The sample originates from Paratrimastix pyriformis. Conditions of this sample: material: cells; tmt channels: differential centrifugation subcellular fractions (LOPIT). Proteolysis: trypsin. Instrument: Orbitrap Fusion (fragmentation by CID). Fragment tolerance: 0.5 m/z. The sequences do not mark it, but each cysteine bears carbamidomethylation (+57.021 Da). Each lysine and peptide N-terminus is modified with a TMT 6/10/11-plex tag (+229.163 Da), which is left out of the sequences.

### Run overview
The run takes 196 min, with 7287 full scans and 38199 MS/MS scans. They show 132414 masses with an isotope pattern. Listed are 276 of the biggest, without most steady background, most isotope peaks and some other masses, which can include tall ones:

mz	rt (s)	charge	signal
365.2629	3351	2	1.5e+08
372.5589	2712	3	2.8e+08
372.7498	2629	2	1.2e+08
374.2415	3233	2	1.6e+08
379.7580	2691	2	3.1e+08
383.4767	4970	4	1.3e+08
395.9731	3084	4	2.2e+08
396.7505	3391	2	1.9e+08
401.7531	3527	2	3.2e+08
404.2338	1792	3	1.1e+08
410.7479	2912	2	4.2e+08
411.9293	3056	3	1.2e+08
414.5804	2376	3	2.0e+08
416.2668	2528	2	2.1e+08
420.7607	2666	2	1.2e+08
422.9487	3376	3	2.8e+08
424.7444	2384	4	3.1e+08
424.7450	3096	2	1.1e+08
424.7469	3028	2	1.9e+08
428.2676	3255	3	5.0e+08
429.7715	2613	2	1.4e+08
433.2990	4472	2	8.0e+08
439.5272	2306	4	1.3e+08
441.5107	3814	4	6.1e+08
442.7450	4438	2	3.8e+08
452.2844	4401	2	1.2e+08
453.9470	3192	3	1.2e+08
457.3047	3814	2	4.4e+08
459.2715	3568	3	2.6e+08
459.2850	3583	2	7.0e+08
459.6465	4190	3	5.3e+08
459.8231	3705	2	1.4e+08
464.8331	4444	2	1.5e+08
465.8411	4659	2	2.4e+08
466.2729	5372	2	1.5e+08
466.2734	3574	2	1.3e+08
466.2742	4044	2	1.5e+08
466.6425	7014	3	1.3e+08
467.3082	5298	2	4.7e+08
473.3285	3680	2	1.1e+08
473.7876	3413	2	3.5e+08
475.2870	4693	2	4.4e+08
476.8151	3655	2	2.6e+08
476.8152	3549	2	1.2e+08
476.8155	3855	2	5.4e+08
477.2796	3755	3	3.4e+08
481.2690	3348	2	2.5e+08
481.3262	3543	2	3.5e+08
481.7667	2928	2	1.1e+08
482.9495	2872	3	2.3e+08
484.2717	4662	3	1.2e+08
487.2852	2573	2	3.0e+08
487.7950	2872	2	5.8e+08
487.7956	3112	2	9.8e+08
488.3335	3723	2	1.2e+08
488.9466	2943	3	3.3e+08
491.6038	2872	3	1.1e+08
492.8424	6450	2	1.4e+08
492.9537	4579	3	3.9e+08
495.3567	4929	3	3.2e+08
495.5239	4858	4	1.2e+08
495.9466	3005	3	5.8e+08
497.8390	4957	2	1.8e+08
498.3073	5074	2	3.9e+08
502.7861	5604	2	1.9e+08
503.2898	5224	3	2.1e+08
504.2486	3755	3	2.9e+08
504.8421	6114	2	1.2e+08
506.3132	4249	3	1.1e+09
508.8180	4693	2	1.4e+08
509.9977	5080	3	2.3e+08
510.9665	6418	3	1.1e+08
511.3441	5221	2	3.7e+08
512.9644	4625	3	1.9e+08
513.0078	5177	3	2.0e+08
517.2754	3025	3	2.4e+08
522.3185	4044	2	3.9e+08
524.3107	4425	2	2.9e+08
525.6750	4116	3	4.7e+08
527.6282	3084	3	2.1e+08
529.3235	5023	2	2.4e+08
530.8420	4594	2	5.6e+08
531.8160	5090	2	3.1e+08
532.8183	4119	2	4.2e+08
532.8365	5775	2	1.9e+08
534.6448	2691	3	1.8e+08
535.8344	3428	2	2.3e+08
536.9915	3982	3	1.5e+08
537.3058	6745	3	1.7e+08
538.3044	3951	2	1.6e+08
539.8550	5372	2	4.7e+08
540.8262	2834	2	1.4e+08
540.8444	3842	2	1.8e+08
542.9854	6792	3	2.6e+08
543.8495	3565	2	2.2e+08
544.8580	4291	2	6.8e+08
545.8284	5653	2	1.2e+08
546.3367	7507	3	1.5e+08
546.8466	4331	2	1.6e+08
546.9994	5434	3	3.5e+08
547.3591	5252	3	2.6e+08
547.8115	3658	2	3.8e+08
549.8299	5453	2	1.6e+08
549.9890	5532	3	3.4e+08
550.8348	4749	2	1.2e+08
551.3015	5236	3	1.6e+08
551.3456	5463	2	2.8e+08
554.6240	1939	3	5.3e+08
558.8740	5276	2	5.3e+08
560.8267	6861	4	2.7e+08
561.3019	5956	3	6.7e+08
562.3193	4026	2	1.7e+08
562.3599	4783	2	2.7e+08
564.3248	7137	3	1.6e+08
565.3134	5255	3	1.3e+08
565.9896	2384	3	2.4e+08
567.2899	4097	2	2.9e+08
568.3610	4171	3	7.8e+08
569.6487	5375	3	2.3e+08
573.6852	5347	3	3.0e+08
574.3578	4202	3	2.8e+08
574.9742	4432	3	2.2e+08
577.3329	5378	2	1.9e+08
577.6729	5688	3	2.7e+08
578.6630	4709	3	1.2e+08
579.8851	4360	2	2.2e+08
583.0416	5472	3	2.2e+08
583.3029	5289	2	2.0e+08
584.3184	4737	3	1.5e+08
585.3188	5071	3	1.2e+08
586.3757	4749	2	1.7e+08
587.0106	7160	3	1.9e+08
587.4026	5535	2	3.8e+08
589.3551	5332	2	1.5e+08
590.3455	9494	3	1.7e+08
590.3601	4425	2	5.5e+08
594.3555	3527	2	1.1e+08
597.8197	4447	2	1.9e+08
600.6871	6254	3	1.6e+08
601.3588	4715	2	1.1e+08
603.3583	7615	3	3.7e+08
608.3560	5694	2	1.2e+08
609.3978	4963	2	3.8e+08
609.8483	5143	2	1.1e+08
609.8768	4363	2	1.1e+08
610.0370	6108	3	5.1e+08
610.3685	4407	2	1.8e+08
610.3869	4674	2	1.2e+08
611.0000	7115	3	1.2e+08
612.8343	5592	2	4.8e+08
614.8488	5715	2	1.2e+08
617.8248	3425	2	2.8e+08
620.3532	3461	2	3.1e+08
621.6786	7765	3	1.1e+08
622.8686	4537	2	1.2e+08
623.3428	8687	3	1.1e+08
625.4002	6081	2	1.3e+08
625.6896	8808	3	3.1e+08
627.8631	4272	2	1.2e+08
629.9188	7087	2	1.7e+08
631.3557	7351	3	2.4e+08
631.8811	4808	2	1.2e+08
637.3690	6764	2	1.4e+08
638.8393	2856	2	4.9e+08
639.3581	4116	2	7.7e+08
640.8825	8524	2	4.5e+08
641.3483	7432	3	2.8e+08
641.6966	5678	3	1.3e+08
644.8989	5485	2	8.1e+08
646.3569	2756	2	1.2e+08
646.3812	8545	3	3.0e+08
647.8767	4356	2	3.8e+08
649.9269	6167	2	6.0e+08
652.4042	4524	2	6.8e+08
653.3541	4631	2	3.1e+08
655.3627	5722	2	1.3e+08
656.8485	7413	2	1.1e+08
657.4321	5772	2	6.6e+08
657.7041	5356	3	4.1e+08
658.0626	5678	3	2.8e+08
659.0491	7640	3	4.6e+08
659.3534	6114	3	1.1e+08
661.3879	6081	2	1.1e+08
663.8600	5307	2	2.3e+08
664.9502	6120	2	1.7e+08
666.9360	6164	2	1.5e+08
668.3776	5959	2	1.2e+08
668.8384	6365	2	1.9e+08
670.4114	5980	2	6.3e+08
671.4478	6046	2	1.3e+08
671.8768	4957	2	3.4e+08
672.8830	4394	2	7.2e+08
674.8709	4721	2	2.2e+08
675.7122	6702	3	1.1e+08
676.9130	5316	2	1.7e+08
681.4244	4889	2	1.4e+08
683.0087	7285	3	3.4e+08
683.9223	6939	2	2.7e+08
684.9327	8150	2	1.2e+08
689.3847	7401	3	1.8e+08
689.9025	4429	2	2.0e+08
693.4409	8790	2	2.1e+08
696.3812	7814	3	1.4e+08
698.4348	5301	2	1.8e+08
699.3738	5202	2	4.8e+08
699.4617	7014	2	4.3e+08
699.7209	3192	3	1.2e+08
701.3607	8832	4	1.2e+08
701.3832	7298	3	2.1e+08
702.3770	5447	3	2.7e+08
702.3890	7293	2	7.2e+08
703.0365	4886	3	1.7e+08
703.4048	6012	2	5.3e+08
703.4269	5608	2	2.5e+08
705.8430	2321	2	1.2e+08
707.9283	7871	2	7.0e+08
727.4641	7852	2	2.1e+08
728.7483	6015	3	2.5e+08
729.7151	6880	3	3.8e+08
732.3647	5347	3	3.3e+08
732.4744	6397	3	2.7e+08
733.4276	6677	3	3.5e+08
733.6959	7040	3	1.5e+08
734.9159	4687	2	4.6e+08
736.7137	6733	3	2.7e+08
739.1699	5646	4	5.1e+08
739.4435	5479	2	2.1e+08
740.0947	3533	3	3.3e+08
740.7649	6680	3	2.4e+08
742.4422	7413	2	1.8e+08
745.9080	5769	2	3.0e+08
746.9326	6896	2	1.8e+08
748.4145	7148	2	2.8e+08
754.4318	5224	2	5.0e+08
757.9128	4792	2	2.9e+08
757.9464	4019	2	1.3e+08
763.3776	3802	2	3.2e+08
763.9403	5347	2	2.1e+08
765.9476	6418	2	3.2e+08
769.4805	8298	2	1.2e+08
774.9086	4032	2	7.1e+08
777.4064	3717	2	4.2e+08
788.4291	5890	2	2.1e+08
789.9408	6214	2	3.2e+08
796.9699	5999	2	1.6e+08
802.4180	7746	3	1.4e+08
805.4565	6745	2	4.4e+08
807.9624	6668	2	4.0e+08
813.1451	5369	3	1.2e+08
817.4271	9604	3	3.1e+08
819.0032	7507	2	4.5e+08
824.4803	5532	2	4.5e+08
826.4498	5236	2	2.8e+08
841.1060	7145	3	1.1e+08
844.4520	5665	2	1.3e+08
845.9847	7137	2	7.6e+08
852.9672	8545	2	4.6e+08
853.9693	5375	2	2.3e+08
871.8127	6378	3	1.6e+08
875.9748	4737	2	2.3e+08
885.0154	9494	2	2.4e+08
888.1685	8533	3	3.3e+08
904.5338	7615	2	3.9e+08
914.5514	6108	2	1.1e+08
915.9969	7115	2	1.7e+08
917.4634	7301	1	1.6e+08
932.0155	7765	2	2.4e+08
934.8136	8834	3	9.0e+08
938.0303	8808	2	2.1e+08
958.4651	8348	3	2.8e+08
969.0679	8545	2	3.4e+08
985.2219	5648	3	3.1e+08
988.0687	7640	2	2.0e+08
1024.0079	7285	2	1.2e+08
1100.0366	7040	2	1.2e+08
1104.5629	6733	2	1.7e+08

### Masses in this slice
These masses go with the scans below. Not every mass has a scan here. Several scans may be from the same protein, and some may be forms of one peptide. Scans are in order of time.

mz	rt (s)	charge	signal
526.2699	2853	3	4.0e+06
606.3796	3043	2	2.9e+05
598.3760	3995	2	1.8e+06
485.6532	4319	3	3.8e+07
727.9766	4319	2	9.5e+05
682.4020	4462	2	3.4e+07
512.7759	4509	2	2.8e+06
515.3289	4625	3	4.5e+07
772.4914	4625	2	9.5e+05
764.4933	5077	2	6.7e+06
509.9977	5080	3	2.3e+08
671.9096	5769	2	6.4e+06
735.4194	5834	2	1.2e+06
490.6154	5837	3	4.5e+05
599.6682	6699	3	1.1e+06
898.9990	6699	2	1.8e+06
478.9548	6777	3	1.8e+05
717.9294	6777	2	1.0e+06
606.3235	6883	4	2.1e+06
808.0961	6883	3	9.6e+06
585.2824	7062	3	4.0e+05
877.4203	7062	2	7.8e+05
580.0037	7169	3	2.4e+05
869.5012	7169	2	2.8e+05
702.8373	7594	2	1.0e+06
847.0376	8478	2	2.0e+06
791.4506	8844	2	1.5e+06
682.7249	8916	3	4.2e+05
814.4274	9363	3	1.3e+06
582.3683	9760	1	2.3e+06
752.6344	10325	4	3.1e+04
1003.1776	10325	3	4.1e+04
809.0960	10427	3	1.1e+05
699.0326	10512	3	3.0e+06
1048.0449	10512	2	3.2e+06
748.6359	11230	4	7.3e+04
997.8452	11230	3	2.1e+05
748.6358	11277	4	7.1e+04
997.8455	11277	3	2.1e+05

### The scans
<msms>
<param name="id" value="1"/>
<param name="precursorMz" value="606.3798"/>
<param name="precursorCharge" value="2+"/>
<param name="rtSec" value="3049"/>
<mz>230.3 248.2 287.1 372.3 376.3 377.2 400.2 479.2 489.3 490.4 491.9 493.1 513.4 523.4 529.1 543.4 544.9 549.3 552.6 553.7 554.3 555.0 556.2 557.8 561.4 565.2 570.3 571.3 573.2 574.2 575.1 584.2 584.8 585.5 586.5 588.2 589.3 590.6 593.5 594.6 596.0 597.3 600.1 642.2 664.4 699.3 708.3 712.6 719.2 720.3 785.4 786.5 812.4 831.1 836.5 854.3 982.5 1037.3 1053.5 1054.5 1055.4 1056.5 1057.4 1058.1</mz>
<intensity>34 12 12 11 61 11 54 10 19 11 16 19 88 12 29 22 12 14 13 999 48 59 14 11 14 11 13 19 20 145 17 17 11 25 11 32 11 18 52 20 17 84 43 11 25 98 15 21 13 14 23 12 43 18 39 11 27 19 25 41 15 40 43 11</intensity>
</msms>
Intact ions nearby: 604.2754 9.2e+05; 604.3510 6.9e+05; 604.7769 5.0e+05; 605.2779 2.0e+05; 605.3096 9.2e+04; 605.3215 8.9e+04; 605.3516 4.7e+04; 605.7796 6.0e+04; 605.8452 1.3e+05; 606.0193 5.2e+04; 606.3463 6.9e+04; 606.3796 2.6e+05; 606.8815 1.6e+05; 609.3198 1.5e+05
Proposed sequence: GIIGEHK
Conf.: tentative, 55%
Could also be: none close
Fragment annotation:
m/z 376.3: y1
m/z 377.2: y1 isotope
m/z 400.2: b2
m/z 513.4: b3 or y2
m/z 597.3: precursor-H2O^2
m/z 699.3: y4
m/z 812.4: y5
m/z 836.5: b6

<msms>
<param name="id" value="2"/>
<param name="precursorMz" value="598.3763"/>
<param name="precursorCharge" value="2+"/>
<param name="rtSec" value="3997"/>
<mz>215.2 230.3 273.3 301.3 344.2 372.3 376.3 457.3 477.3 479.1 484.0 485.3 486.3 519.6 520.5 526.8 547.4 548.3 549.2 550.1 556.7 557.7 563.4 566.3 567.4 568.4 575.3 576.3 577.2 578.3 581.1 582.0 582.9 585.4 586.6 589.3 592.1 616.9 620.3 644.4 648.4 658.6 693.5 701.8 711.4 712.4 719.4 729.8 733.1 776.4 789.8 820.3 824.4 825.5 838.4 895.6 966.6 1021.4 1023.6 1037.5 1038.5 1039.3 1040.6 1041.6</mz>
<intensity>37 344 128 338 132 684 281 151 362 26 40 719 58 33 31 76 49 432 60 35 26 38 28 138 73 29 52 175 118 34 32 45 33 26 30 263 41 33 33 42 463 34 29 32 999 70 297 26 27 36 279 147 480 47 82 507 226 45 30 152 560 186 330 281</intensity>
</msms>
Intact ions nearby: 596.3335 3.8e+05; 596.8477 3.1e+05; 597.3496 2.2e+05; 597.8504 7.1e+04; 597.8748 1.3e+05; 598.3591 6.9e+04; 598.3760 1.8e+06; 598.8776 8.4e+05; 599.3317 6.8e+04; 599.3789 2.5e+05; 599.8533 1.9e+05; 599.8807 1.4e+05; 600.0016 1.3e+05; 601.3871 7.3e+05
Proposed sequence: AAIYATK
Conf.: firm, 99%
Could also be: none close
Fragment annotation:
m/z 273.3: a1
m/z 301.3: b1
m/z 344.2: a2
m/z 372.3: b2
m/z 376.3: y1
m/z 457.3: a3
m/z 477.3: y2
m/z 485.3: b3
m/z 486.3: b3 isotope
m/z 548.3: y3
m/z 549.2: y3 isotope
m/z 589.3: precursor-H2O^2
m/z 648.4: b4
m/z 693.5: y4-H2O
m/z 711.4: y4
m/z 712.4: y4 isotope
m/z 719.4: b5
m/z 820.3: b6
m/z 824.4: y5
m/z 825.5: y5 isotope
m/z 895.6: y6

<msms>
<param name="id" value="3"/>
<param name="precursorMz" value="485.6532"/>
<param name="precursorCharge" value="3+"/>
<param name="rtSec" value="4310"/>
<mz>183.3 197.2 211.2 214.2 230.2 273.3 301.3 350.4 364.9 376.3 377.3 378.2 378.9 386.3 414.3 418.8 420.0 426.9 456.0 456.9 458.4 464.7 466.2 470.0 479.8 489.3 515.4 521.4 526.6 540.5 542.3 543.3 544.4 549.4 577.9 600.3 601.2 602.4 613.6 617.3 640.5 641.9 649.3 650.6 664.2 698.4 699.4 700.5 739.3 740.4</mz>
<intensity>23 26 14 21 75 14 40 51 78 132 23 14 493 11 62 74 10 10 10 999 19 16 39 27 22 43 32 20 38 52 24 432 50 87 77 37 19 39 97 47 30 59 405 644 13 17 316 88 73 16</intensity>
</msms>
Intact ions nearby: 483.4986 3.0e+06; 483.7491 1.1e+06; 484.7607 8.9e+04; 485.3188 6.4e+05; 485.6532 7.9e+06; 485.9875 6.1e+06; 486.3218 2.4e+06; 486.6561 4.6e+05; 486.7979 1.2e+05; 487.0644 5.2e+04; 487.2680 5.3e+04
Proposed sequence: ALEGRPLLK
Conf.: firm, 99%
Could also be: none close
Fragment annotation:
m/z 301.3: b1
m/z 350.4: y4^2
m/z 376.3: y1
m/z 377.3: y1 isotope
m/z 378.9: b5^2
m/z 414.3: b2
m/z 456.9: y6^2
m/z 489.3: y2
m/z 515.4: a3
m/z 521.4: y7^2
m/z 540.5: b8^2
m/z 543.3: b3
m/z 544.4: b3 isotope
m/z 577.9: y8^2
m/z 600.3: b4
m/z 601.2: b4 isotope
m/z 602.4: y3
m/z 699.4: y4
m/z 700.5: y4 isotope

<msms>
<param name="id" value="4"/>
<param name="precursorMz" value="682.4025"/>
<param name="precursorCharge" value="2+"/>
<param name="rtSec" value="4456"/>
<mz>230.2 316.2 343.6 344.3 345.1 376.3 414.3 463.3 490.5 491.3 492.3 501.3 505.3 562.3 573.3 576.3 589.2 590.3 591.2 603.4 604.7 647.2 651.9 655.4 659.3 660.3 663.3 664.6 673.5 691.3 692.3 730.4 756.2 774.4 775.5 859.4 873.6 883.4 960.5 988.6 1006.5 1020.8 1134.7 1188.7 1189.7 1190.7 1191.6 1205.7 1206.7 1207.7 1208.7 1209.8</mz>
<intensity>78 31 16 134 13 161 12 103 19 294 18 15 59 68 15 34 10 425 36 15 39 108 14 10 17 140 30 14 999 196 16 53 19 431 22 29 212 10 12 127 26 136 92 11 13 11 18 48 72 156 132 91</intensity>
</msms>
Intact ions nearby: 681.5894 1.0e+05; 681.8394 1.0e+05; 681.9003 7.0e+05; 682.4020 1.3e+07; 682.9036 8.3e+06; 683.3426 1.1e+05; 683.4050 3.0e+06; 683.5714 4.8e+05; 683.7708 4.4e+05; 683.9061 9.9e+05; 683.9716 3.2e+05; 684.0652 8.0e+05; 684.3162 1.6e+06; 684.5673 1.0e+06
Proposed sequence: NFVTPAEK
Conf.: firm, 99%
Could also be: none close
Fragment annotation:
m/z 316.2: a1
m/z 344.3: b1
m/z 376.3: y1
m/z 463.3: a2
m/z 491.3: b2
m/z 492.3: b2 isotope
m/z 505.3: y2
m/z 562.3: a3
m/z 576.3: y3
m/z 590.3: b3
m/z 591.2: b3 isotope
m/z 663.3: a4
m/z 691.3: b4
m/z 692.3: b4 isotope
m/z 774.4: y5
m/z 775.5: y5 isotope
m/z 859.4: b6
m/z 873.6: y6
m/z 988.6: b7
m/z 1020.8: y7

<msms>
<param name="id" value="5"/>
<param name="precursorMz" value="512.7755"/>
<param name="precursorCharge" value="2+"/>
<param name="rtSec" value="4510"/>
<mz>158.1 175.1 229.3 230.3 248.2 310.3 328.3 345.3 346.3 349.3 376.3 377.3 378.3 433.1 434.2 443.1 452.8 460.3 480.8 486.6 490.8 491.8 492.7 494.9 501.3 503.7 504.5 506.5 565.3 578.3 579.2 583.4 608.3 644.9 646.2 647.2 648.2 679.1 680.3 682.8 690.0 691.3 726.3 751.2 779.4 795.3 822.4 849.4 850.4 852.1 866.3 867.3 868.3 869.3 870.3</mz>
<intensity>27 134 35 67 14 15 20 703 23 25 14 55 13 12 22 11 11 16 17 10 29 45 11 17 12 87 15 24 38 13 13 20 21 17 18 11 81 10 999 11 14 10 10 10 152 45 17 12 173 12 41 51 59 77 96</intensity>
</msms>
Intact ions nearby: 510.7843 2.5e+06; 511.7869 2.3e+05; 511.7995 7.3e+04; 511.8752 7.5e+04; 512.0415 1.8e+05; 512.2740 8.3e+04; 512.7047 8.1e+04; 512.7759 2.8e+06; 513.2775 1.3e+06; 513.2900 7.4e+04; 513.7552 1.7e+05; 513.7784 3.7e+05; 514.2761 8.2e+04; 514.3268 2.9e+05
Proposed sequence: FGMDVAR
Conf.: firm, 99%
Could also be: none close
Fragment annotation:
m/z 158.1: y1-NH3
m/z 175.1: y1
m/z 229.3: y2-NH3
m/z 328.3: y3-NH3
m/z 345.3: y3
m/z 349.3: a1
m/z 377.3: b1
m/z 378.3: b1 isotope
m/z 434.2: b2
m/z 503.7: precursor-H2O^2
m/z 565.3: b3
m/z 648.2: y6
m/z 680.3: b4
m/z 779.4: b5
m/z 850.4: b6

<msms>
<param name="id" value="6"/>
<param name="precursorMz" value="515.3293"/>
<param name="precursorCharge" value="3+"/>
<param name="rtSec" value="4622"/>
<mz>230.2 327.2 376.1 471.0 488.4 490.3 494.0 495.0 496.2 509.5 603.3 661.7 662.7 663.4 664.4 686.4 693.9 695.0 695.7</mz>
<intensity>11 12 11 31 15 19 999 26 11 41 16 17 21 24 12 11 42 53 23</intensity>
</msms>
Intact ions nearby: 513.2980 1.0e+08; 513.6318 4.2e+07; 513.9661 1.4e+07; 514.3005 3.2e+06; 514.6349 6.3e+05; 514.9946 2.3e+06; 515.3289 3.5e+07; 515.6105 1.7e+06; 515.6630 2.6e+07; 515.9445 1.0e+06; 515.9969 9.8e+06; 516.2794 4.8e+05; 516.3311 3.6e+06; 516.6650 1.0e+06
Proposed sequence: VRPVLM[Oxidation]LNK
Conf.: good, 90%
Could also be: none close
Fragment annotation:
m/z 509.5: precursor-H2O^3
m/z 663.4: b4-H2O
m/z 664.4: b4-H2O isotope

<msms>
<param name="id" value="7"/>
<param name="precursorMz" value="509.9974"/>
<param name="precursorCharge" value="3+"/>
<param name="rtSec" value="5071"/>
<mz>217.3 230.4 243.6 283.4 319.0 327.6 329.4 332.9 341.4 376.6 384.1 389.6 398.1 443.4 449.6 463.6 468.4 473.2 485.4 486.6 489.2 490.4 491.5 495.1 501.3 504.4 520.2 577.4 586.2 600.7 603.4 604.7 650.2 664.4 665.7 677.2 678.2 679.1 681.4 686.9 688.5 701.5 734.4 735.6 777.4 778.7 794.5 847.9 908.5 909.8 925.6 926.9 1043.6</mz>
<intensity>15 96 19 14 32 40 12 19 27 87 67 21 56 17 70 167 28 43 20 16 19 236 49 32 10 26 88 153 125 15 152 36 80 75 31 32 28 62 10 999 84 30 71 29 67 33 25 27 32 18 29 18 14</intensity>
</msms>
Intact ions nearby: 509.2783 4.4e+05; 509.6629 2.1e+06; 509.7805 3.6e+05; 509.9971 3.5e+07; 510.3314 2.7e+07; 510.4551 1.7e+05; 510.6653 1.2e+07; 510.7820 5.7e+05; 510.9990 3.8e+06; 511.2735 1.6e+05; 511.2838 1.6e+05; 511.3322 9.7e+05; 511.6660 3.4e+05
Proposed sequence: VRPVLMLNK
Conf.: firm, 99%
Could also be: none close
Fragment annotation:
m/z 341.4: b4^2
m/z 376.6: y1
m/z 398.1: b5^2
m/z 463.6: b6^2
m/z 468.4: b2-NH3
m/z 490.4: y2
m/z 491.5: y2 isotope
m/z 520.2: b7^2
m/z 603.4: y3
m/z 681.4: b4
m/z 734.4: y4
m/z 794.5: b5
m/z 908.5: b6-NH3
m/z 925.6: b6

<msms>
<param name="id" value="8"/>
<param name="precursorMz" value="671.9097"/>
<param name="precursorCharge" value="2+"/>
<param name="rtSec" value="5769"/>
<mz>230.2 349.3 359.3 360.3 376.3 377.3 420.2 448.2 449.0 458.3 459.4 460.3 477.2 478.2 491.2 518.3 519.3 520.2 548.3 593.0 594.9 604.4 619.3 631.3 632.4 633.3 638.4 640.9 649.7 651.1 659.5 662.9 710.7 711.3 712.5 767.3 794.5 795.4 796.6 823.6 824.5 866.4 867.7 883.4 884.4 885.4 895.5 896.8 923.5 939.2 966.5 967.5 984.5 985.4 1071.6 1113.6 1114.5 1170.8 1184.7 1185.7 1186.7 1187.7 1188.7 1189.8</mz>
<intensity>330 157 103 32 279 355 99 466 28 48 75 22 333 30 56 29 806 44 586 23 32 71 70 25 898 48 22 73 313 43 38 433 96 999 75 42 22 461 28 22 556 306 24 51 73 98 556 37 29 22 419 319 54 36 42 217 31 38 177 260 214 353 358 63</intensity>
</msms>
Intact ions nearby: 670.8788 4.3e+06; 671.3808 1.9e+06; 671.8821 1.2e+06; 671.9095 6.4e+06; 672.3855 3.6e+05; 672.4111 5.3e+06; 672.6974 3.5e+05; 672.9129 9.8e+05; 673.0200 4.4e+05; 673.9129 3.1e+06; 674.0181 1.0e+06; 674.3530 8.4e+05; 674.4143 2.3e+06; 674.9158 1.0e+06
Compared with scan 2, this peptide measures about 147.07 Da heavier. Recurring here: that scan's y1, y2, y3, y4, y5 and y6. Moved by the same mass: scan 2's b1 to 448.2 (b2 here), b2 to 519.3 (b3 here), b3 to 632.4 (b4 here), b4 to 795.4 (b5 here), b5 to 866.4 (b6 here).
Proposed sequence: FAAIYATK
Conf.: firm, 99%
Could also be: none close
Fragment annotation:
m/z 349.3: a1
m/z 359.3: y1-NH3
m/z 360.3: y1-NH3 isotope
m/z 376.3: y1
m/z 377.3: b1
m/z 420.2: a2
m/z 448.2: b2
m/z 449.0: b2 isotope
m/z 477.2: y2
m/z 478.2: y2 isotope
m/z 491.2: a3
m/z 519.3: b3
m/z 520.2: b3 isotope
m/z 548.3: y3
m/z 604.4: a4
m/z 632.4: b4
m/z 633.3: b4 isotope
m/z 662.9: precursor-H2O^2
m/z 711.3: y4
m/z 795.4: b5
m/z 824.5: y5
m/z 866.4: b6
m/z 895.5: y6
m/z 966.5: y7

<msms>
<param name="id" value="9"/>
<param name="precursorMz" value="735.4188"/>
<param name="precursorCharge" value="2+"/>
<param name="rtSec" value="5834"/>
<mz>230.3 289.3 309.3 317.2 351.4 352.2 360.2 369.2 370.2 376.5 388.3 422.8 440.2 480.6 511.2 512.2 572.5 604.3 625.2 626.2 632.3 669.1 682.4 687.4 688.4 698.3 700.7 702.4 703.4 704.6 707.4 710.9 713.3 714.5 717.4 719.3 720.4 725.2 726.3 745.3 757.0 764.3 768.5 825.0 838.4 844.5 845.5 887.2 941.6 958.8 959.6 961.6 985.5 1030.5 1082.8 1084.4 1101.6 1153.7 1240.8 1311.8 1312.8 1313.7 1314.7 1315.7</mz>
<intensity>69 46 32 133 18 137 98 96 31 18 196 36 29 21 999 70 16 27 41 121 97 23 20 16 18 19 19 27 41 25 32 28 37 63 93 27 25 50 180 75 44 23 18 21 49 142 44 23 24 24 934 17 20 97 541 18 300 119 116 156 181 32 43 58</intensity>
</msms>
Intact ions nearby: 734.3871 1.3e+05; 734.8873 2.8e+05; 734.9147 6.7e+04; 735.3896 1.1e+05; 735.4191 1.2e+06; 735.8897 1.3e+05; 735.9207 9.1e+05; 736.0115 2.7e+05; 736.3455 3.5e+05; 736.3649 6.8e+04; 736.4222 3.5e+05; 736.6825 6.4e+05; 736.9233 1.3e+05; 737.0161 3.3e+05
Proposed sequence: SAPFLVDAAPPR
Conf.: firm, 99%
Could also be: none close
Fragment annotation:
m/z 289.3: a1
m/z 317.2: b1
m/z 352.2: y3-NH3
m/z 360.2: a2
m/z 369.2: y3
m/z 388.3: b2
m/z 440.2: y4
m/z 511.2: y5
m/z 512.2: y5 isotope
m/z 604.3: a4
m/z 626.2: y6
m/z 632.3: b4
m/z 707.4: y7-H2O
m/z 717.4: a5
m/z 725.2: y7
m/z 726.3: precursor-H2O^2
m/z 745.3: b5
m/z 838.4: y8
m/z 844.5: b6
m/z 845.5: b6 isotope
m/z 941.6: b7-H2O
m/z 959.6: b7
m/z 1030.5: b8
m/z 1082.8: y10
m/z 1101.6: b9
m/z 1153.7: y11

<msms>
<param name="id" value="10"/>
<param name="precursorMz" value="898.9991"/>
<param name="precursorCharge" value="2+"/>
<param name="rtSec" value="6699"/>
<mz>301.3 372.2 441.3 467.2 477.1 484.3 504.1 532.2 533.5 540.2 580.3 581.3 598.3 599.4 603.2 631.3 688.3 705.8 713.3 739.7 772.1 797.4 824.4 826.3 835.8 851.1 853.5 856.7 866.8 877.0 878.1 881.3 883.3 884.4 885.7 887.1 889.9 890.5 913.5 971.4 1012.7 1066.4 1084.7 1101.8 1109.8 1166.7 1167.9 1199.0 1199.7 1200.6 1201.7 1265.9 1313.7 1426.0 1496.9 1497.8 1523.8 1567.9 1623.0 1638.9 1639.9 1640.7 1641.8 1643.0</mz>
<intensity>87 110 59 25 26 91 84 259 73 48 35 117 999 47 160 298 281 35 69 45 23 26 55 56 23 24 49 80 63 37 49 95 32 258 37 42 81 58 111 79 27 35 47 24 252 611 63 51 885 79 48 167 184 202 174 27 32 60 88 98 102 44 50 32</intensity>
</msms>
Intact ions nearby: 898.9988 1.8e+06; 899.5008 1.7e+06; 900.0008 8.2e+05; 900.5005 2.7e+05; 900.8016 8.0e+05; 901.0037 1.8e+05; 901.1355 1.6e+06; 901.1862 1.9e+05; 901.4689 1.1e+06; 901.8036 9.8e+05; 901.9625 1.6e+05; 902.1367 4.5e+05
Proposed sequence: AACVGPVSLDNPLVR
Conf.: firm, 99%
Could also be: none close
Fragment annotation:
m/z 301.3: b1
m/z 372.2: b2
m/z 484.3: y4
m/z 504.1: a3
m/z 532.2: b3
m/z 580.3: y5-H2O
m/z 581.3: y5-NH3
m/z 598.3: y5
m/z 599.4: y5 isotope
m/z 603.2: a4
m/z 631.3: b4
m/z 688.3: b5
m/z 826.3: y7
m/z 884.4: b7
m/z 889.9: precursor-H2O^2
m/z 913.5: y8
m/z 971.4: b8
m/z 1012.7: y9
m/z 1084.7: b9
m/z 1109.8: y10
m/z 1166.7: y11
m/z 1167.9: y11 isotope
m/z 1199.7: b10
m/z 1200.6: b10 isotope
m/z 1265.9: y12
m/z 1313.7: b11
m/z 1426.0: y13
m/z 1496.9: y14
m/z 1497.8: y14 isotope
m/z 1523.8: b13
m/z 1623.0: b14

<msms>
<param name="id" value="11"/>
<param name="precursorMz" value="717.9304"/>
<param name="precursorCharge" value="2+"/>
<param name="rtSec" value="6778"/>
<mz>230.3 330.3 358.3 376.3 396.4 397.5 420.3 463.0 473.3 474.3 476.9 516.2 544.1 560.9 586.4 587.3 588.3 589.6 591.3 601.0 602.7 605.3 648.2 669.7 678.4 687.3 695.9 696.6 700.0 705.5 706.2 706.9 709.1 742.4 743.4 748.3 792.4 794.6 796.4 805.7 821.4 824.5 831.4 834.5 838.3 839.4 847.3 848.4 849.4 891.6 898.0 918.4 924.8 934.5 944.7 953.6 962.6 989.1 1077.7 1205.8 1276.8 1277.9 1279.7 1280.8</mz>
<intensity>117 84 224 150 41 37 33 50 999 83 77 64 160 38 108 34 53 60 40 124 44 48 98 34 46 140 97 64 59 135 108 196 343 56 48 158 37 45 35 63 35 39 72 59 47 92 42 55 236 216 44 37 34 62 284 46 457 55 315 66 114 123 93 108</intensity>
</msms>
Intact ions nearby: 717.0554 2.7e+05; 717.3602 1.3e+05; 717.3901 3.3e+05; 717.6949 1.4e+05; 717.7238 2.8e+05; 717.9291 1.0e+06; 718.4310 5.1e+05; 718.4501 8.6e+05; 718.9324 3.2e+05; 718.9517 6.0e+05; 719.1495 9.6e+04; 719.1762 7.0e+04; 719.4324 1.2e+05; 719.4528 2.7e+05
Proposed sequence: QWGFTIPK
Conf.: firm, 99%
Could also be: none close
Fragment annotation:
m/z 330.3: a1
m/z 358.3: b1
m/z 376.3: y1
m/z 473.3: y2
m/z 474.3: y2 isotope
m/z 516.2: a2
m/z 544.1: b2
m/z 586.4: y3
m/z 587.3: y3 isotope
m/z 601.0: b3
m/z 687.3: y4
m/z 709.1: precursor-H2O^2
m/z 748.3: b4
m/z 831.4: b5-H2O
m/z 834.5: y5
m/z 849.4: b5
m/z 891.6: y6
m/z 934.5: a6
m/z 944.7: b6-H2O
m/z 962.6: b6
m/z 1077.7: y7

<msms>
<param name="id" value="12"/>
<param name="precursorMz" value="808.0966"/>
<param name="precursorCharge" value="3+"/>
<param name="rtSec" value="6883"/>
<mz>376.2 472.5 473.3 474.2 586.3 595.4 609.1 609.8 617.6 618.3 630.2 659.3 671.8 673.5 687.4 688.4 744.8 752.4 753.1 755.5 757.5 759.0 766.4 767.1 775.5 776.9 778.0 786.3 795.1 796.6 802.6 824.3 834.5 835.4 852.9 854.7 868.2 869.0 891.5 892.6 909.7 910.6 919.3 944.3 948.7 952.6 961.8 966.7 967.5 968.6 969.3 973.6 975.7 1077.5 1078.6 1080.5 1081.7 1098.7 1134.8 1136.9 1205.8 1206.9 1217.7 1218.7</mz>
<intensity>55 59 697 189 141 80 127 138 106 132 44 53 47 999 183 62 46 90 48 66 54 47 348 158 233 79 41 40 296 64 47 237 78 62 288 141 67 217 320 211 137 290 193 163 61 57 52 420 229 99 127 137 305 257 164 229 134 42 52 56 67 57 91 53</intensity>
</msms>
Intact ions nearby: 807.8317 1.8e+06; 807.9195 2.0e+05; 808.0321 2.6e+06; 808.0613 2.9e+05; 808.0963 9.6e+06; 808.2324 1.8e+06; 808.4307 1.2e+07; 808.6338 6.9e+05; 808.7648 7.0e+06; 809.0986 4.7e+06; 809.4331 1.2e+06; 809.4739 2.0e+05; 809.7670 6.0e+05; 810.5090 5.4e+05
Compared with scan 11, the neutral mass is about 987.42 Da heavier. Recurring here: that scan's y1, y2, y3, y4, y5, y6 and y7.
Proposed sequence: GTACFGSGLHQWGFTIPK
Conf.: firm, 99%
Could also be: none close
Fragment annotation:
m/z 376.2: y1
m/z 473.3: y2
m/z 474.2: y2 isotope
m/z 586.3: y3
m/z 609.8: b10^2
m/z 671.8: y9^2
m/z 673.5: b11^2
m/z 687.4: y4
m/z 688.4: y4 isotope
m/z 766.4: b5 or b12^2
m/z 795.1: b13^2
m/z 834.5: y5
m/z 891.5: y6
m/z 892.6: y6 isotope
m/z 919.3: b15^2
m/z 966.7: b16-H2O^2
m/z 973.6: y15-H2O^2
m/z 975.7: b16^2
m/z 1077.5: y7
m/z 1078.6: y7 isotope
m/z 1080.5: b9
m/z 1081.7: b9 isotope
m/z 1205.8: y8
m/z 1206.9: y8 isotope
m/z 1217.7: b10
m/z 1218.7: b10 isotope

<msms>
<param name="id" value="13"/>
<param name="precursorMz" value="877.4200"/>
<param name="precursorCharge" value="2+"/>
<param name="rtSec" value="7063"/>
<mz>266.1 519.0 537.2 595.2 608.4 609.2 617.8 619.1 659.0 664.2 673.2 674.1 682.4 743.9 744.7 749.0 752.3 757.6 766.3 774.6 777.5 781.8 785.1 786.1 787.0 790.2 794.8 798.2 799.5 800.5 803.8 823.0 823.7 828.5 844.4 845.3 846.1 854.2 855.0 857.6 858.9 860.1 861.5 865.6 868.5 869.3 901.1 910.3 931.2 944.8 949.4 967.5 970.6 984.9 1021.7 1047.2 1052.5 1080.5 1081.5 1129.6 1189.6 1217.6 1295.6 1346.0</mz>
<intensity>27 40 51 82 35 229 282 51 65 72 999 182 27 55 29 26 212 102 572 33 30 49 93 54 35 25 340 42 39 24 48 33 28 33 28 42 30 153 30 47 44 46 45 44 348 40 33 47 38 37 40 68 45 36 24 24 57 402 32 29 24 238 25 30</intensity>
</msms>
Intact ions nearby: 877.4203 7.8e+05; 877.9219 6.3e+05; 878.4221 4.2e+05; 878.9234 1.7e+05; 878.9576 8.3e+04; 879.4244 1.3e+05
Relative to scan 12, the neutral mass is about 668.44 Da lighter. The peaks in common include that scan's b9, b10, b11^2 and b13^2. Moved by the same mass: that scan's y8 to 537.2 (y4 here).
Proposed sequence: GTACFGSGLHQWGF
Conf.: firm, 99%
Could also be: none close
Fragment annotation:
m/z 537.2: y4
m/z 609.2: b10^2
m/z 673.2: b11^2
m/z 766.3: b5
m/z 794.8: b13^2
m/z 844.4: y7
m/z 868.5: precursor-H2O^2
m/z 910.3: b7
m/z 949.4: b8-H2O
m/z 967.5: b8
m/z 1052.5: a9
m/z 1080.5: b9
m/z 1081.5: b9 isotope
m/z 1217.6: b10
m/z 1295.6: y11

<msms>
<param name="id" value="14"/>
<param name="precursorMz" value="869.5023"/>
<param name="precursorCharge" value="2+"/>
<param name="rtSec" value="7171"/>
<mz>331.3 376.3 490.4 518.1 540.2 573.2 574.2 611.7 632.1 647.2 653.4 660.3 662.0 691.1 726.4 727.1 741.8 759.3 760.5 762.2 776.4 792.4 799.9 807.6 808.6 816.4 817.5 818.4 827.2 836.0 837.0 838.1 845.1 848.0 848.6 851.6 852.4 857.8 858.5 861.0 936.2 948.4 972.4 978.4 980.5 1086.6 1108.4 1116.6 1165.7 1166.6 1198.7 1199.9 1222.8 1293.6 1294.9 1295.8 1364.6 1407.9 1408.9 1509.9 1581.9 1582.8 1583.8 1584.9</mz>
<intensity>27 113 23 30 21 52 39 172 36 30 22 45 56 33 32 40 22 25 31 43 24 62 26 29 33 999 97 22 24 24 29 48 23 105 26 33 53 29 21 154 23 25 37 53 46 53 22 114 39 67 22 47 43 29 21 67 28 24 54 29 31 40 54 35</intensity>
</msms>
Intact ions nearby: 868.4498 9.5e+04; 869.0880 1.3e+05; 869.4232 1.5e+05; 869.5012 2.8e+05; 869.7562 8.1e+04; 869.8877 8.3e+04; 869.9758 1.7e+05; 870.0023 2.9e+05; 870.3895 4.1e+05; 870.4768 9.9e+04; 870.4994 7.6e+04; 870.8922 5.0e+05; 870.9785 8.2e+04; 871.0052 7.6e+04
Proposed sequence: TIESVNVLITTYR
Conf.: good, 90%
Could also be: none close
Fragment annotation:
m/z 331.3: b1
m/z 490.4: y8^2
m/z 540.2: y4
m/z 573.2: b3
m/z 653.4: y5
m/z 660.3: b4
m/z 759.3: b5
m/z 972.4: b7
m/z 1165.7: y10
m/z 1198.7: b9
m/z 1407.9: y12

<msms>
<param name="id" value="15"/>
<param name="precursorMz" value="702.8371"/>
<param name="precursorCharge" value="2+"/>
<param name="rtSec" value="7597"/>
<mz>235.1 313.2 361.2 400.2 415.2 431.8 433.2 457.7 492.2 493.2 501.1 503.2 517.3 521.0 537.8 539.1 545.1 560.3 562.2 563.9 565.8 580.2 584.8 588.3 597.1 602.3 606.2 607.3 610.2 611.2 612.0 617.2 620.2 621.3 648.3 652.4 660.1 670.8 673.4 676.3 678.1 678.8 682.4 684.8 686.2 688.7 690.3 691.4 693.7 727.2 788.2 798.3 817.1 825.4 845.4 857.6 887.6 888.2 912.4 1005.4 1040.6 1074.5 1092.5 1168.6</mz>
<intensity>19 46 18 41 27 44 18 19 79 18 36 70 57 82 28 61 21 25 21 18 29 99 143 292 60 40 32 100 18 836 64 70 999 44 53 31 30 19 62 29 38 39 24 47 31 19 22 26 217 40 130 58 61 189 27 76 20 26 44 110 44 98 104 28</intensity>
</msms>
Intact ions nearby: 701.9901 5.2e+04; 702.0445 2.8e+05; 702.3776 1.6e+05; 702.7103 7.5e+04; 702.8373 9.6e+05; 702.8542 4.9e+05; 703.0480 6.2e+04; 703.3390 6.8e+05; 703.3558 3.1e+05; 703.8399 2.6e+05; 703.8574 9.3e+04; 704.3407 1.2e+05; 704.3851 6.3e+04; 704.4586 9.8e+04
Proposed sequence: EGTALSGCSFF
Conf.: firm, 99%
Could also be: none close
Fragment annotation:
m/z 313.2: y2
m/z 400.2: y3
m/z 517.3: b3
m/z 588.3: b4
m/z 617.2: y5
m/z 673.4: a5
m/z 686.2: y6-H2O
m/z 693.7: precursor-H2O^2
m/z 788.2: b6
m/z 845.4: b7
m/z 888.2: y8
m/z 1005.4: b8
m/z 1074.5: b9-H2O
m/z 1092.5: b9

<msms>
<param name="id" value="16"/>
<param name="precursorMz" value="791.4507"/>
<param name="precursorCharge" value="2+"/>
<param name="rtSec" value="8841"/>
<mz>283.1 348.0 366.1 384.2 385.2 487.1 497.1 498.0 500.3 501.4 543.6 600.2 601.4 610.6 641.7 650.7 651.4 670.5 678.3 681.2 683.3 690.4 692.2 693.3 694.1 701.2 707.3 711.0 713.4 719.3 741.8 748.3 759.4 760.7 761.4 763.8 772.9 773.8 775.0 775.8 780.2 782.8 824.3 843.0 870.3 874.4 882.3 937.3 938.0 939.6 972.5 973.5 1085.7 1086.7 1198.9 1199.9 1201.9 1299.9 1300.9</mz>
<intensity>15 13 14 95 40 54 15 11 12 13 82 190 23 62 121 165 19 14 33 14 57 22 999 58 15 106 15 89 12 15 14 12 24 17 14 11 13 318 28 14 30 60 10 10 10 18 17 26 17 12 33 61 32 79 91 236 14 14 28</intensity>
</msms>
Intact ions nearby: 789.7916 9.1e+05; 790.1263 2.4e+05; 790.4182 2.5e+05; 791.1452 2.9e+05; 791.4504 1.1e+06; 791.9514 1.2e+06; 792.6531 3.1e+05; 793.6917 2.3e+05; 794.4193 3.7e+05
Relative to scan 14, this peptide measures about 156.10 Da lighter. Recurring here: that scan's b5, b7 and b9. Moved by the same mass: scan 14's y4 to 384.2 (y3 here).
Proposed sequence: TIESVNVLITTY
Conf.: good, 85%
Could also be: none close
Fragment annotation:
m/z 384.2: y3
m/z 610.6: y5
m/z 759.4: b5
m/z 972.5: b7
m/z 1085.7: b8
m/z 1198.9: b9

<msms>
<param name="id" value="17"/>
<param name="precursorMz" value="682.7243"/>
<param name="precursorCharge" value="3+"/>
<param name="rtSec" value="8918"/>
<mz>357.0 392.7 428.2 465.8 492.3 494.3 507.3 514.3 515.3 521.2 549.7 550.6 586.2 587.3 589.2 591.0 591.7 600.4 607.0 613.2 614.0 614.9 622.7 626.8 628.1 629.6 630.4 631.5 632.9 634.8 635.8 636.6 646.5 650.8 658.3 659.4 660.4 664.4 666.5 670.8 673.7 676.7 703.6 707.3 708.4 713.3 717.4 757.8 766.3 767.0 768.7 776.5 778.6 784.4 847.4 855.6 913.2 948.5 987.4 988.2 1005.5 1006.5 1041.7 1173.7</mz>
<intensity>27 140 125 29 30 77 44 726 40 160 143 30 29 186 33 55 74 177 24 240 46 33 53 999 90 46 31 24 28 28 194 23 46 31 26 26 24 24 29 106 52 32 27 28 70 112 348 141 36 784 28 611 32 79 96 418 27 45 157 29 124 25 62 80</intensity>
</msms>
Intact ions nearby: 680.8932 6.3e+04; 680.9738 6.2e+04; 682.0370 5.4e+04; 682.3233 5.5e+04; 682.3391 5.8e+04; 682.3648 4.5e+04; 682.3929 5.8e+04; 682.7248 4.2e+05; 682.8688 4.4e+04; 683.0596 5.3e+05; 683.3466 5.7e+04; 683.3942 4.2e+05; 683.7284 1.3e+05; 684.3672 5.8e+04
Proposed sequence: TVLGLAAWGTAYVPLER
Conf.: firm, 99%
Could also be: none close
Fragment annotation:
m/z 392.7: b6^2
m/z 428.2: b7^2
m/z 514.3: y4
m/z 521.2: b8^2
m/z 549.7: b9^2
m/z 587.3: y10-H2O^2
m/z 600.4: b4 or b10^2
m/z 613.2: y5
m/z 614.0: y5 isotope
m/z 626.8: b11-H2O^2
m/z 635.8: b11^2
m/z 713.3: b5
m/z 717.4: b12^2
m/z 757.8: b13-H2O^2
m/z 767.0: b13^2
m/z 776.5: y6
m/z 784.4: b6
m/z 847.4: y7
m/z 855.6: b7
m/z 948.5: y8
m/z 987.4: y9-H2O
m/z 1005.5: y9
m/z 1006.5: y9 isotope
m/z 1041.7: b8

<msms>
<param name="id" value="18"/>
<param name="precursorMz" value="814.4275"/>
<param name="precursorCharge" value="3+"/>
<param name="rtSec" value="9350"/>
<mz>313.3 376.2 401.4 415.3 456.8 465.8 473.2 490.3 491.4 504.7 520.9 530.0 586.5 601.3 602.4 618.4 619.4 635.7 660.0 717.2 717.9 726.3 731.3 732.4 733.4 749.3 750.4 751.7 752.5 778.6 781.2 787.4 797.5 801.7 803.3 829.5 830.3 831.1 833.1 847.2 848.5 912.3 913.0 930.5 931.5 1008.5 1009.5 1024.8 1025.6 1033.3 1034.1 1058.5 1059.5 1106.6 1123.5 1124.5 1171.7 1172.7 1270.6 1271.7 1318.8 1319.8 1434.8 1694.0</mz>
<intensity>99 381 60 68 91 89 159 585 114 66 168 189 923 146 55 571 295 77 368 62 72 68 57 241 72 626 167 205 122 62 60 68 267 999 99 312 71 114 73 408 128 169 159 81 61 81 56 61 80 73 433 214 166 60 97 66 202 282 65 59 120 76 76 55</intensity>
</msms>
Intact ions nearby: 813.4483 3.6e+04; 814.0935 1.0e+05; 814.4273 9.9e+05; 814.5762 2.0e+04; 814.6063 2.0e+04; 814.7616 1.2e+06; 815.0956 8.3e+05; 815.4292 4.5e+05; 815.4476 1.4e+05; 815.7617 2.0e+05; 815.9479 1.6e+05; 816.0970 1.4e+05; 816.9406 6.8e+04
Proposed sequence: IM[Oxidation]EPITQIFDCVMQNK
Conf.: firm, 99%
Could also be: none close
Fragment annotation:
m/z 376.2: y1
m/z 415.3: b5^2
m/z 465.8: b6^2
m/z 473.2: y2-NH3 or b2-NH3
m/z 490.3: y2 or b2
m/z 504.7: y6^2
m/z 530.0: b7^2
m/z 586.5: b8^2
m/z 601.3: b3-H2O or y3-NH3
m/z 618.4: y3
m/z 619.4: y3 isotope
m/z 635.7: y8^2
m/z 660.0: b9^2
m/z 717.9: b10^2
m/z 731.3: y4-H2O
m/z 732.4: y4-NH3
m/z 733.4: y4-NH3 isotope
m/z 749.3: y4
m/z 750.4: y4 isotope
m/z 797.5: b11^2
m/z 829.5: b5
m/z 830.3: b5 isotope
m/z 847.2: b12^2
m/z 848.5: y5
m/z 912.3: b13^2 or y13^2
m/z 930.5: b6
m/z 931.5: b6 isotope
m/z 1008.5: y6
m/z 1009.5: y6 isotope
m/z 1033.3: b15^2
m/z 1058.5: b7
m/z 1059.5: b7 isotope
m/z 1123.5: y7
m/z 1124.5: y7 isotope
m/z 1171.7: b8
m/z 1270.6: y8
m/z 1271.7: y8 isotope
m/z 1318.8: b9
m/z 1319.8: b9 isotope

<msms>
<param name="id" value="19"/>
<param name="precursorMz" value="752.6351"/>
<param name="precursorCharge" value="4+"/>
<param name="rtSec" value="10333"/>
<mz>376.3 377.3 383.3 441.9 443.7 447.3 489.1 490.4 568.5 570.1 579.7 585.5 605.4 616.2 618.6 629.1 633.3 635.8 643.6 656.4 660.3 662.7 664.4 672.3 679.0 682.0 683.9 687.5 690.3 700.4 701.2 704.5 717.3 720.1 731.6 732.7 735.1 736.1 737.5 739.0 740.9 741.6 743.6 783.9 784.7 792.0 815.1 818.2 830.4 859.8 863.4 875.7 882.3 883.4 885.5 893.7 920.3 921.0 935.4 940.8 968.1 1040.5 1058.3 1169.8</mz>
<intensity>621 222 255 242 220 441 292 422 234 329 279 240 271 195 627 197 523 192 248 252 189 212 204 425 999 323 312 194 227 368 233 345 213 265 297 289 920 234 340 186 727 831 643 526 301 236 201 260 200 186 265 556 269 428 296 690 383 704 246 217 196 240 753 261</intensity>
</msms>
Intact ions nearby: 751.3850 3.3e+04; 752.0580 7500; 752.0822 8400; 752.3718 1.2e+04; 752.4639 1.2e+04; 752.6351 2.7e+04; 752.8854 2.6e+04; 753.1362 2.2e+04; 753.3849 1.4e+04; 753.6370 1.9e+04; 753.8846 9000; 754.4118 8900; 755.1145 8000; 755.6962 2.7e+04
Proposed sequence: GFAQFIM[Oxidation]EPITQIFDCVM[Oxidation]QNK
Conf.: firm, 99%
Could also be: none close
Fragment annotation:
m/z 376.3: y1
m/z 377.3: y1 isotope
m/z 383.3: y4^2
m/z 490.4: y2
m/z 605.4: a4
m/z 618.6: y3
m/z 633.3: b4
m/z 740.9: b11^2
m/z 815.1: y11^2
m/z 893.7: b6
m/z 920.3: y13^2
m/z 935.4: b14^2
m/z 1040.5: b7
m/z 1058.3: y15^2
m/z 1169.8: b8

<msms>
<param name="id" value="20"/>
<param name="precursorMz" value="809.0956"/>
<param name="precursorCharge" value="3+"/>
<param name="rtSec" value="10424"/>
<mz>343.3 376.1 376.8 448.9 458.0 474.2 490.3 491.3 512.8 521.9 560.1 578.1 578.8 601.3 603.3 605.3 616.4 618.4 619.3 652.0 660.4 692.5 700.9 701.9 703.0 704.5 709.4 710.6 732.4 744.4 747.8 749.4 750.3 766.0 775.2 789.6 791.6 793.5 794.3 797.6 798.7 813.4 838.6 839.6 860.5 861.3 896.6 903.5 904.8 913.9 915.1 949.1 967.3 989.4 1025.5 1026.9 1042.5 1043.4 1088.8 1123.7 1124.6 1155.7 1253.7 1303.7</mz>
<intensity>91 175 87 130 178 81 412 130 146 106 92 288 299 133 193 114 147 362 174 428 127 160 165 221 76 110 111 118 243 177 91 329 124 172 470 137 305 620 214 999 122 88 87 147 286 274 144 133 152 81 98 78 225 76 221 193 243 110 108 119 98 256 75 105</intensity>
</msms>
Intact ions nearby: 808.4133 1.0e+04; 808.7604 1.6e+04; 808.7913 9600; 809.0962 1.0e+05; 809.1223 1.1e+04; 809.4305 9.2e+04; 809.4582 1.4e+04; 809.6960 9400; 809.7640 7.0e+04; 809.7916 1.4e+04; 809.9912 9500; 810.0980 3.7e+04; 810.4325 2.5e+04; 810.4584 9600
Against scan 18, this peptide measures about 16.00 Da lighter. The peaks in common include that scan's y1, y3, y4 and y7. Moved by the same mass, divided by the ion's charge: scan 18's b5 to 813.4, b7 to 1042.5, b8 to 1155.7, b8^2 to 578.8, b9^2 to 652.0.
Proposed sequence: IMEPITQIFDCVMQNK
Conf.: firm, 99%
Could also be: none close
Fragment annotation:
m/z 343.3: b1
m/z 376.1: y1
m/z 474.2: b2
m/z 490.3: y2
m/z 491.3: y2 isotope
m/z 578.8: b8^2
m/z 601.3: y3-NH3
m/z 603.3: b3
m/z 618.4: y3
m/z 619.3: y3 isotope
m/z 652.0: b9^2
m/z 692.5: y9^2
m/z 709.4: b10^2
m/z 732.4: y4-NH3
m/z 749.4: y4
m/z 750.3: y4 isotope
m/z 789.6: b11^2
m/z 813.4: b5
m/z 1025.5: b15^2 or b7-NH3
m/z 1042.5: b7
m/z 1043.4: b7 isotope
m/z 1123.7: y7
m/z 1124.6: y7 isotope
m/z 1155.7: b8
m/z 1253.7: y8-NH3

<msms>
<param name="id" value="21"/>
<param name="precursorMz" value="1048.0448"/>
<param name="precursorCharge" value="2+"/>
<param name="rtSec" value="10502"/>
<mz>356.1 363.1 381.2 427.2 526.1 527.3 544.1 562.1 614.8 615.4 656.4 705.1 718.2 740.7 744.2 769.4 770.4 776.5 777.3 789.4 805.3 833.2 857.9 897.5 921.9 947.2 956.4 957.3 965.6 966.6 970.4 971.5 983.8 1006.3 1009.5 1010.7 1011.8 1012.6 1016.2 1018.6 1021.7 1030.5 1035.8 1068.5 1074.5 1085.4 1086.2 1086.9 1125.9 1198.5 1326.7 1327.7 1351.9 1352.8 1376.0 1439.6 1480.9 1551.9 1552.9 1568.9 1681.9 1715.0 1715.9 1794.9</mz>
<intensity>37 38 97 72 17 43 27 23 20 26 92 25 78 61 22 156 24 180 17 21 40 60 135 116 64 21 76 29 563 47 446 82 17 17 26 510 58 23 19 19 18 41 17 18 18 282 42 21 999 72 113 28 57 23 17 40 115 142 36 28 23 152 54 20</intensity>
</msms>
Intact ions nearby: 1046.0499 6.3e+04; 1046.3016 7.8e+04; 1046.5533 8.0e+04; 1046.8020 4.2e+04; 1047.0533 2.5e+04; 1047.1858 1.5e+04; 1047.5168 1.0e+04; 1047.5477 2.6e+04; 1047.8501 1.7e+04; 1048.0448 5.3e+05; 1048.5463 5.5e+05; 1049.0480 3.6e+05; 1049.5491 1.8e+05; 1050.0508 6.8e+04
Proposed sequence: ALLELQLDPEEAYQSF
Conf.: firm, 99%
Could also be: none close
Fragment annotation:
m/z 363.1: y3-H2O
m/z 381.2: y3
m/z 615.4: y5
m/z 656.4: b4
m/z 744.2: y6
m/z 769.4: b5
m/z 770.4: b5 isotope
m/z 897.5: b6
m/z 970.4: y8
m/z 971.5: y8 isotope
m/z 1010.7: b7
m/z 1011.8: b7 isotope
m/z 1085.4: y9
m/z 1125.9: b8
m/z 1198.5: y10
m/z 1326.7: y11
m/z 1327.7: y11 isotope
m/z 1351.9: b10
m/z 1352.8: b10 isotope
m/z 1439.6: y12
m/z 1480.9: b11
m/z 1551.9: b12
m/z 1552.9: b12 isotope
m/z 1568.9: y13
m/z 1681.9: y14
m/z 1715.0: b13
m/z 1715.9: b13 isotope

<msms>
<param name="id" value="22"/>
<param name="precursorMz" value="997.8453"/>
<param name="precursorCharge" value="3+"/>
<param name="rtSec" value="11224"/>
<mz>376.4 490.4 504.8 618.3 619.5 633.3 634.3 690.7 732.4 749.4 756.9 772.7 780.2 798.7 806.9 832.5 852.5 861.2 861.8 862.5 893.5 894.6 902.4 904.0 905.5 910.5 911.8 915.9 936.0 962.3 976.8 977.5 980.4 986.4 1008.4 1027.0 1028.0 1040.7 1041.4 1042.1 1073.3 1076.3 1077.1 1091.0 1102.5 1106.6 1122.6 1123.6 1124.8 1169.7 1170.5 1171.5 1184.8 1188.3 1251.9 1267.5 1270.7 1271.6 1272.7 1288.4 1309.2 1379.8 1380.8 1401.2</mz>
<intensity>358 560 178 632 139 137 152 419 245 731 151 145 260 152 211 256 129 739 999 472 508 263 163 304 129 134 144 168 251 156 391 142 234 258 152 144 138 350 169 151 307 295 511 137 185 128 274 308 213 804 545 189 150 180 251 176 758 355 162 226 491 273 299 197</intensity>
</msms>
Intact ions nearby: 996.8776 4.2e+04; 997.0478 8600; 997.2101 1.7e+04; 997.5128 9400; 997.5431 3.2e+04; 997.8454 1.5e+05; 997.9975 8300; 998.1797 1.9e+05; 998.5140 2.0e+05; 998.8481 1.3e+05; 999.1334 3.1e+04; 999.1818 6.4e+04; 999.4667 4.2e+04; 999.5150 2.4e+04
Compared with scan 19, this peptide measures about 16.00 Da lighter. The peaks in common include that scan's b4, b6, b7, b8, y1, y2 and y3. Shifted by that mass, divided by the ion's charge: scan 19's y11^2 to 806.9.
Proposed sequence: GFAQFIM[Oxidation]EPITQIFDCVMQNK
Conf.: firm, 99%
Could also be: none close
Fragment annotation:
m/z 376.4: y1
m/z 490.4: y2
m/z 504.8: y6^2
m/z 618.3: y3
m/z 619.5: y3 isotope
m/z 633.3: b4
m/z 690.7: b10^2
m/z 749.4: y4
m/z 756.9: y10^2
m/z 806.9: y11^2
m/z 852.5: b13-H2O^2
m/z 861.8: b13^2
m/z 893.5: b6
m/z 894.6: b6 isotope
m/z 976.8: y14^2
m/z 1008.4: y6
m/z 1040.7: b7
m/z 1106.6: y16^2 or y7-NH3
m/z 1123.6: y7
m/z 1169.7: b8
m/z 1170.5: b8 isotope
m/z 1251.9: b19^2
m/z 1270.7: y8
m/z 1271.6: y8 isotope
m/z 1379.8: b10

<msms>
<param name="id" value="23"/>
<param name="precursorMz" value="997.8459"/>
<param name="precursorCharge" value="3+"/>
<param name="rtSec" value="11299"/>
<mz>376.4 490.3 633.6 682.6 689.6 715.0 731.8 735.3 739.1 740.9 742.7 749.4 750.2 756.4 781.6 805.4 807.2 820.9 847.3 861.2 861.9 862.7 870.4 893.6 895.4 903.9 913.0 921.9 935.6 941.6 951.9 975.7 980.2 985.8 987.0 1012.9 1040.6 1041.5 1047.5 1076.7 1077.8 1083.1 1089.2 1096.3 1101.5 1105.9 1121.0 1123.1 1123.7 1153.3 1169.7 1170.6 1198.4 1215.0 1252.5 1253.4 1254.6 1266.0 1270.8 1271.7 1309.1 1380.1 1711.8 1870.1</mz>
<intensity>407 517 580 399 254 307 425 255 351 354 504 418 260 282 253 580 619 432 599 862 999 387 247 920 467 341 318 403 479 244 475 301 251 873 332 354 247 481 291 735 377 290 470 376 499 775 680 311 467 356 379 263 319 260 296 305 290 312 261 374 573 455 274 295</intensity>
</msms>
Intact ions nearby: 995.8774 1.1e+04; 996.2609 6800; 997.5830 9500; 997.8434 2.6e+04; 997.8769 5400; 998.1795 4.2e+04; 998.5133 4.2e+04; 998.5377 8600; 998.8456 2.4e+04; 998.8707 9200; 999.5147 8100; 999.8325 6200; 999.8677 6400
The same precursor as scan 22. Shared peaks include scan 22's b13^2, y1, y2, y4, y7, y8, y10^2 and y11^2.
Proposed sequence: GFAQFIM[Oxidation]EPITQIFDCVMQNK
Conf.: firm, 99%
Could also be: none close
Fragment annotation:
m/z 376.4: y1
m/z 490.3: y2
m/z 633.6: b4
m/z 740.9: b11^2
m/z 749.4: y4
m/z 750.2: y4 isotope
m/z 756.4: y10^2
m/z 805.4: b12^2
m/z 807.2: y11^2
m/z 861.9: b13^2
m/z 893.6: b6
m/z 1040.6: b7
m/z 1123.7: y7
m/z 1169.7: b8
m/z 1170.6: b8 isotope
m/z 1270.8: y8
m/z 1309.1: b20^2

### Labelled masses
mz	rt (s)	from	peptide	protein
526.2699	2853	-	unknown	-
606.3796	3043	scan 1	GIIGEHK (uncertain)	Elongation factor 2 (A0ABQ8UCI6), if the peptide is right
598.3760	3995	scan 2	AAIYATK	Elongation factor 2 (A0ABQ8UCI6)
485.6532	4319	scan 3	ALEGRPLLK	Elongation factor 2 (A0ABQ8UCI6)
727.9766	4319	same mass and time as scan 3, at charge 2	ALEGRPLLK	Elongation factor 2 (A0ABQ8UCI6)
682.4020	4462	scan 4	NFVTPAEK	Phosphorylase superfamily protein (A0ABQ8UQ64)
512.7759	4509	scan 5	FGMDVAR	Elongation factor 2 (A0ABQ8UCI6)
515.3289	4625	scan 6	VRPVLM[Oxidation]LNK	Elongation factor 2 (A0ABQ8UCI6)
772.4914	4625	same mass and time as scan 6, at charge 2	VRPVLM[Oxidation]LNK	Elongation factor 2 (A0ABQ8UCI6)
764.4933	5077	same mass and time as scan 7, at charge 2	VRPVLMLNK	Elongation factor 2 (A0ABQ8UCI6)
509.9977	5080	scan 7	VRPVLMLNK	Elongation factor 2 (A0ABQ8UCI6)
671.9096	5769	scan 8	FAAIYATK	Elongation factor 2 (A0ABQ8UCI6)
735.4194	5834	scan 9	SAPFLVDAAPPR	Fibronectin type-III domain-containing protein (A0ABQ8UGD9)
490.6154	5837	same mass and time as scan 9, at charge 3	SAPFLVDAAPPR	Fibronectin type-III domain-containing protein (A0ABQ8UGD9)
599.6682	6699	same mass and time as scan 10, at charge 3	AACVGPVSLDNPLVR	Fibronectin type-III domain-containing protein (A0ABQ8UGD9)
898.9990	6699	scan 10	AACVGPVSLDNPLVR	Fibronectin type-III domain-containing protein (A0ABQ8UGD9)
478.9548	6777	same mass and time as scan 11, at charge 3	QWGFTIPK	Elongation factor 2 (A0ABQ8UCI6)
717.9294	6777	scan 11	QWGFTIPK	Elongation factor 2 (A0ABQ8UCI6)
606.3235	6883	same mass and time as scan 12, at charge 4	GTACFGSGLHQWGFTIPK	Elongation factor 2 (A0ABQ8UCI6)
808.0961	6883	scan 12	GTACFGSGLHQWGFTIPK	Elongation factor 2 (A0ABQ8UCI6)
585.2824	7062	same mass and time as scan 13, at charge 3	GTACFGSGLHQWGF	Elongation factor 2 (A0ABQ8UCI6)
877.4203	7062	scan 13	GTACFGSGLHQWGF	Elongation factor 2 (A0ABQ8UCI6)
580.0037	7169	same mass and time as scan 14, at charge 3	TIESVNVLITTYR	Elongation factor 2 (A0ABQ8UCI6)
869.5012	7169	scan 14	TIESVNVLITTYR	Elongation factor 2 (A0ABQ8UCI6)
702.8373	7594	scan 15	EGTALSGCSFF	Phosphorylase superfamily protein (A0ABQ8UQ64)
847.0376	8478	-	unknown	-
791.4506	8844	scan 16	TIESVNVLITTY	Elongation factor 2 (A0ABQ8UCI6)
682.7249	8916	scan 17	TVLGLAAWGTAYVPLER	Fibronectin type-III domain-containing protein (A0ABQ8UGD9)
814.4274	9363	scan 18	IM[Oxidation]EPITQIFDCVMQNK	Elongation factor 2 (A0ABQ8UCI6)
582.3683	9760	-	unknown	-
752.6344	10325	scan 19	GFAQFIM[Oxidation]EPITQIFDCVM[Oxidation]QNK	Elongation factor 2 (A0ABQ8UCI6)
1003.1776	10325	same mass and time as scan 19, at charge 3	GFAQFIM[Oxidation]EPITQIFDCVM[Oxidation]QNK	Elongation factor 2 (A0ABQ8UCI6)
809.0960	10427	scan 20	IMEPITQIFDCVMQNK	Elongation factor 2 (A0ABQ8UCI6)
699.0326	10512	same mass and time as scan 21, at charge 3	ALLELQLDPEEAYQSF	Elongation factor 2 (A0ABQ8UCI6)
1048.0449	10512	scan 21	ALLELQLDPEEAYQSF	Elongation factor 2 (A0ABQ8UCI6)
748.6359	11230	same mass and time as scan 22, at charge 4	GFAQFIM[Oxidation]EPITQIFDCVMQNK	Elongation factor 2 (A0ABQ8UCI6)
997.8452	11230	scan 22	GFAQFIM[Oxidation]EPITQIFDCVMQNK	Elongation factor 2 (A0ABQ8UCI6)
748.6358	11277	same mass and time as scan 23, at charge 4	GFAQFIM[Oxidation]EPITQIFDCVMQNK	Elongation factor 2 (A0ABQ8UCI6)
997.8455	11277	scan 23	GFAQFIM[Oxidation]EPITQIFDCVMQNK	Elongation factor 2 (A0ABQ8UCI6)

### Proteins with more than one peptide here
- Scans 2, 3, 5, 6, 7, 8, 11, 12, 13, 14, 16, 18, 19, 20, 21, 22 and 23: 13 peptides of Elongation factor 2 (PAPYR_8680, A0ABQ8UCI6). These scans cover residues 212-220, 224-239, 242-254, 268-300, 333-353 and 374-382 of its 902 residues. Scan 1 may belong here too.
- Scans 4 and 15: 2 peptides of Phosphorylase superfamily protein (PAPYR_2358, A0ABQ8UQ64). These scans cover residues 179-189 and 255-262 of its 299 residues.
- Scans 9, 10 and 17: 3 peptides of Fibronectin type-III domain-containing protein (PAPYR_7668, A0ABQ8UGD9). These scans cover residues 578-592, 1028-1039 and 1150-1166 of its 1288 residues.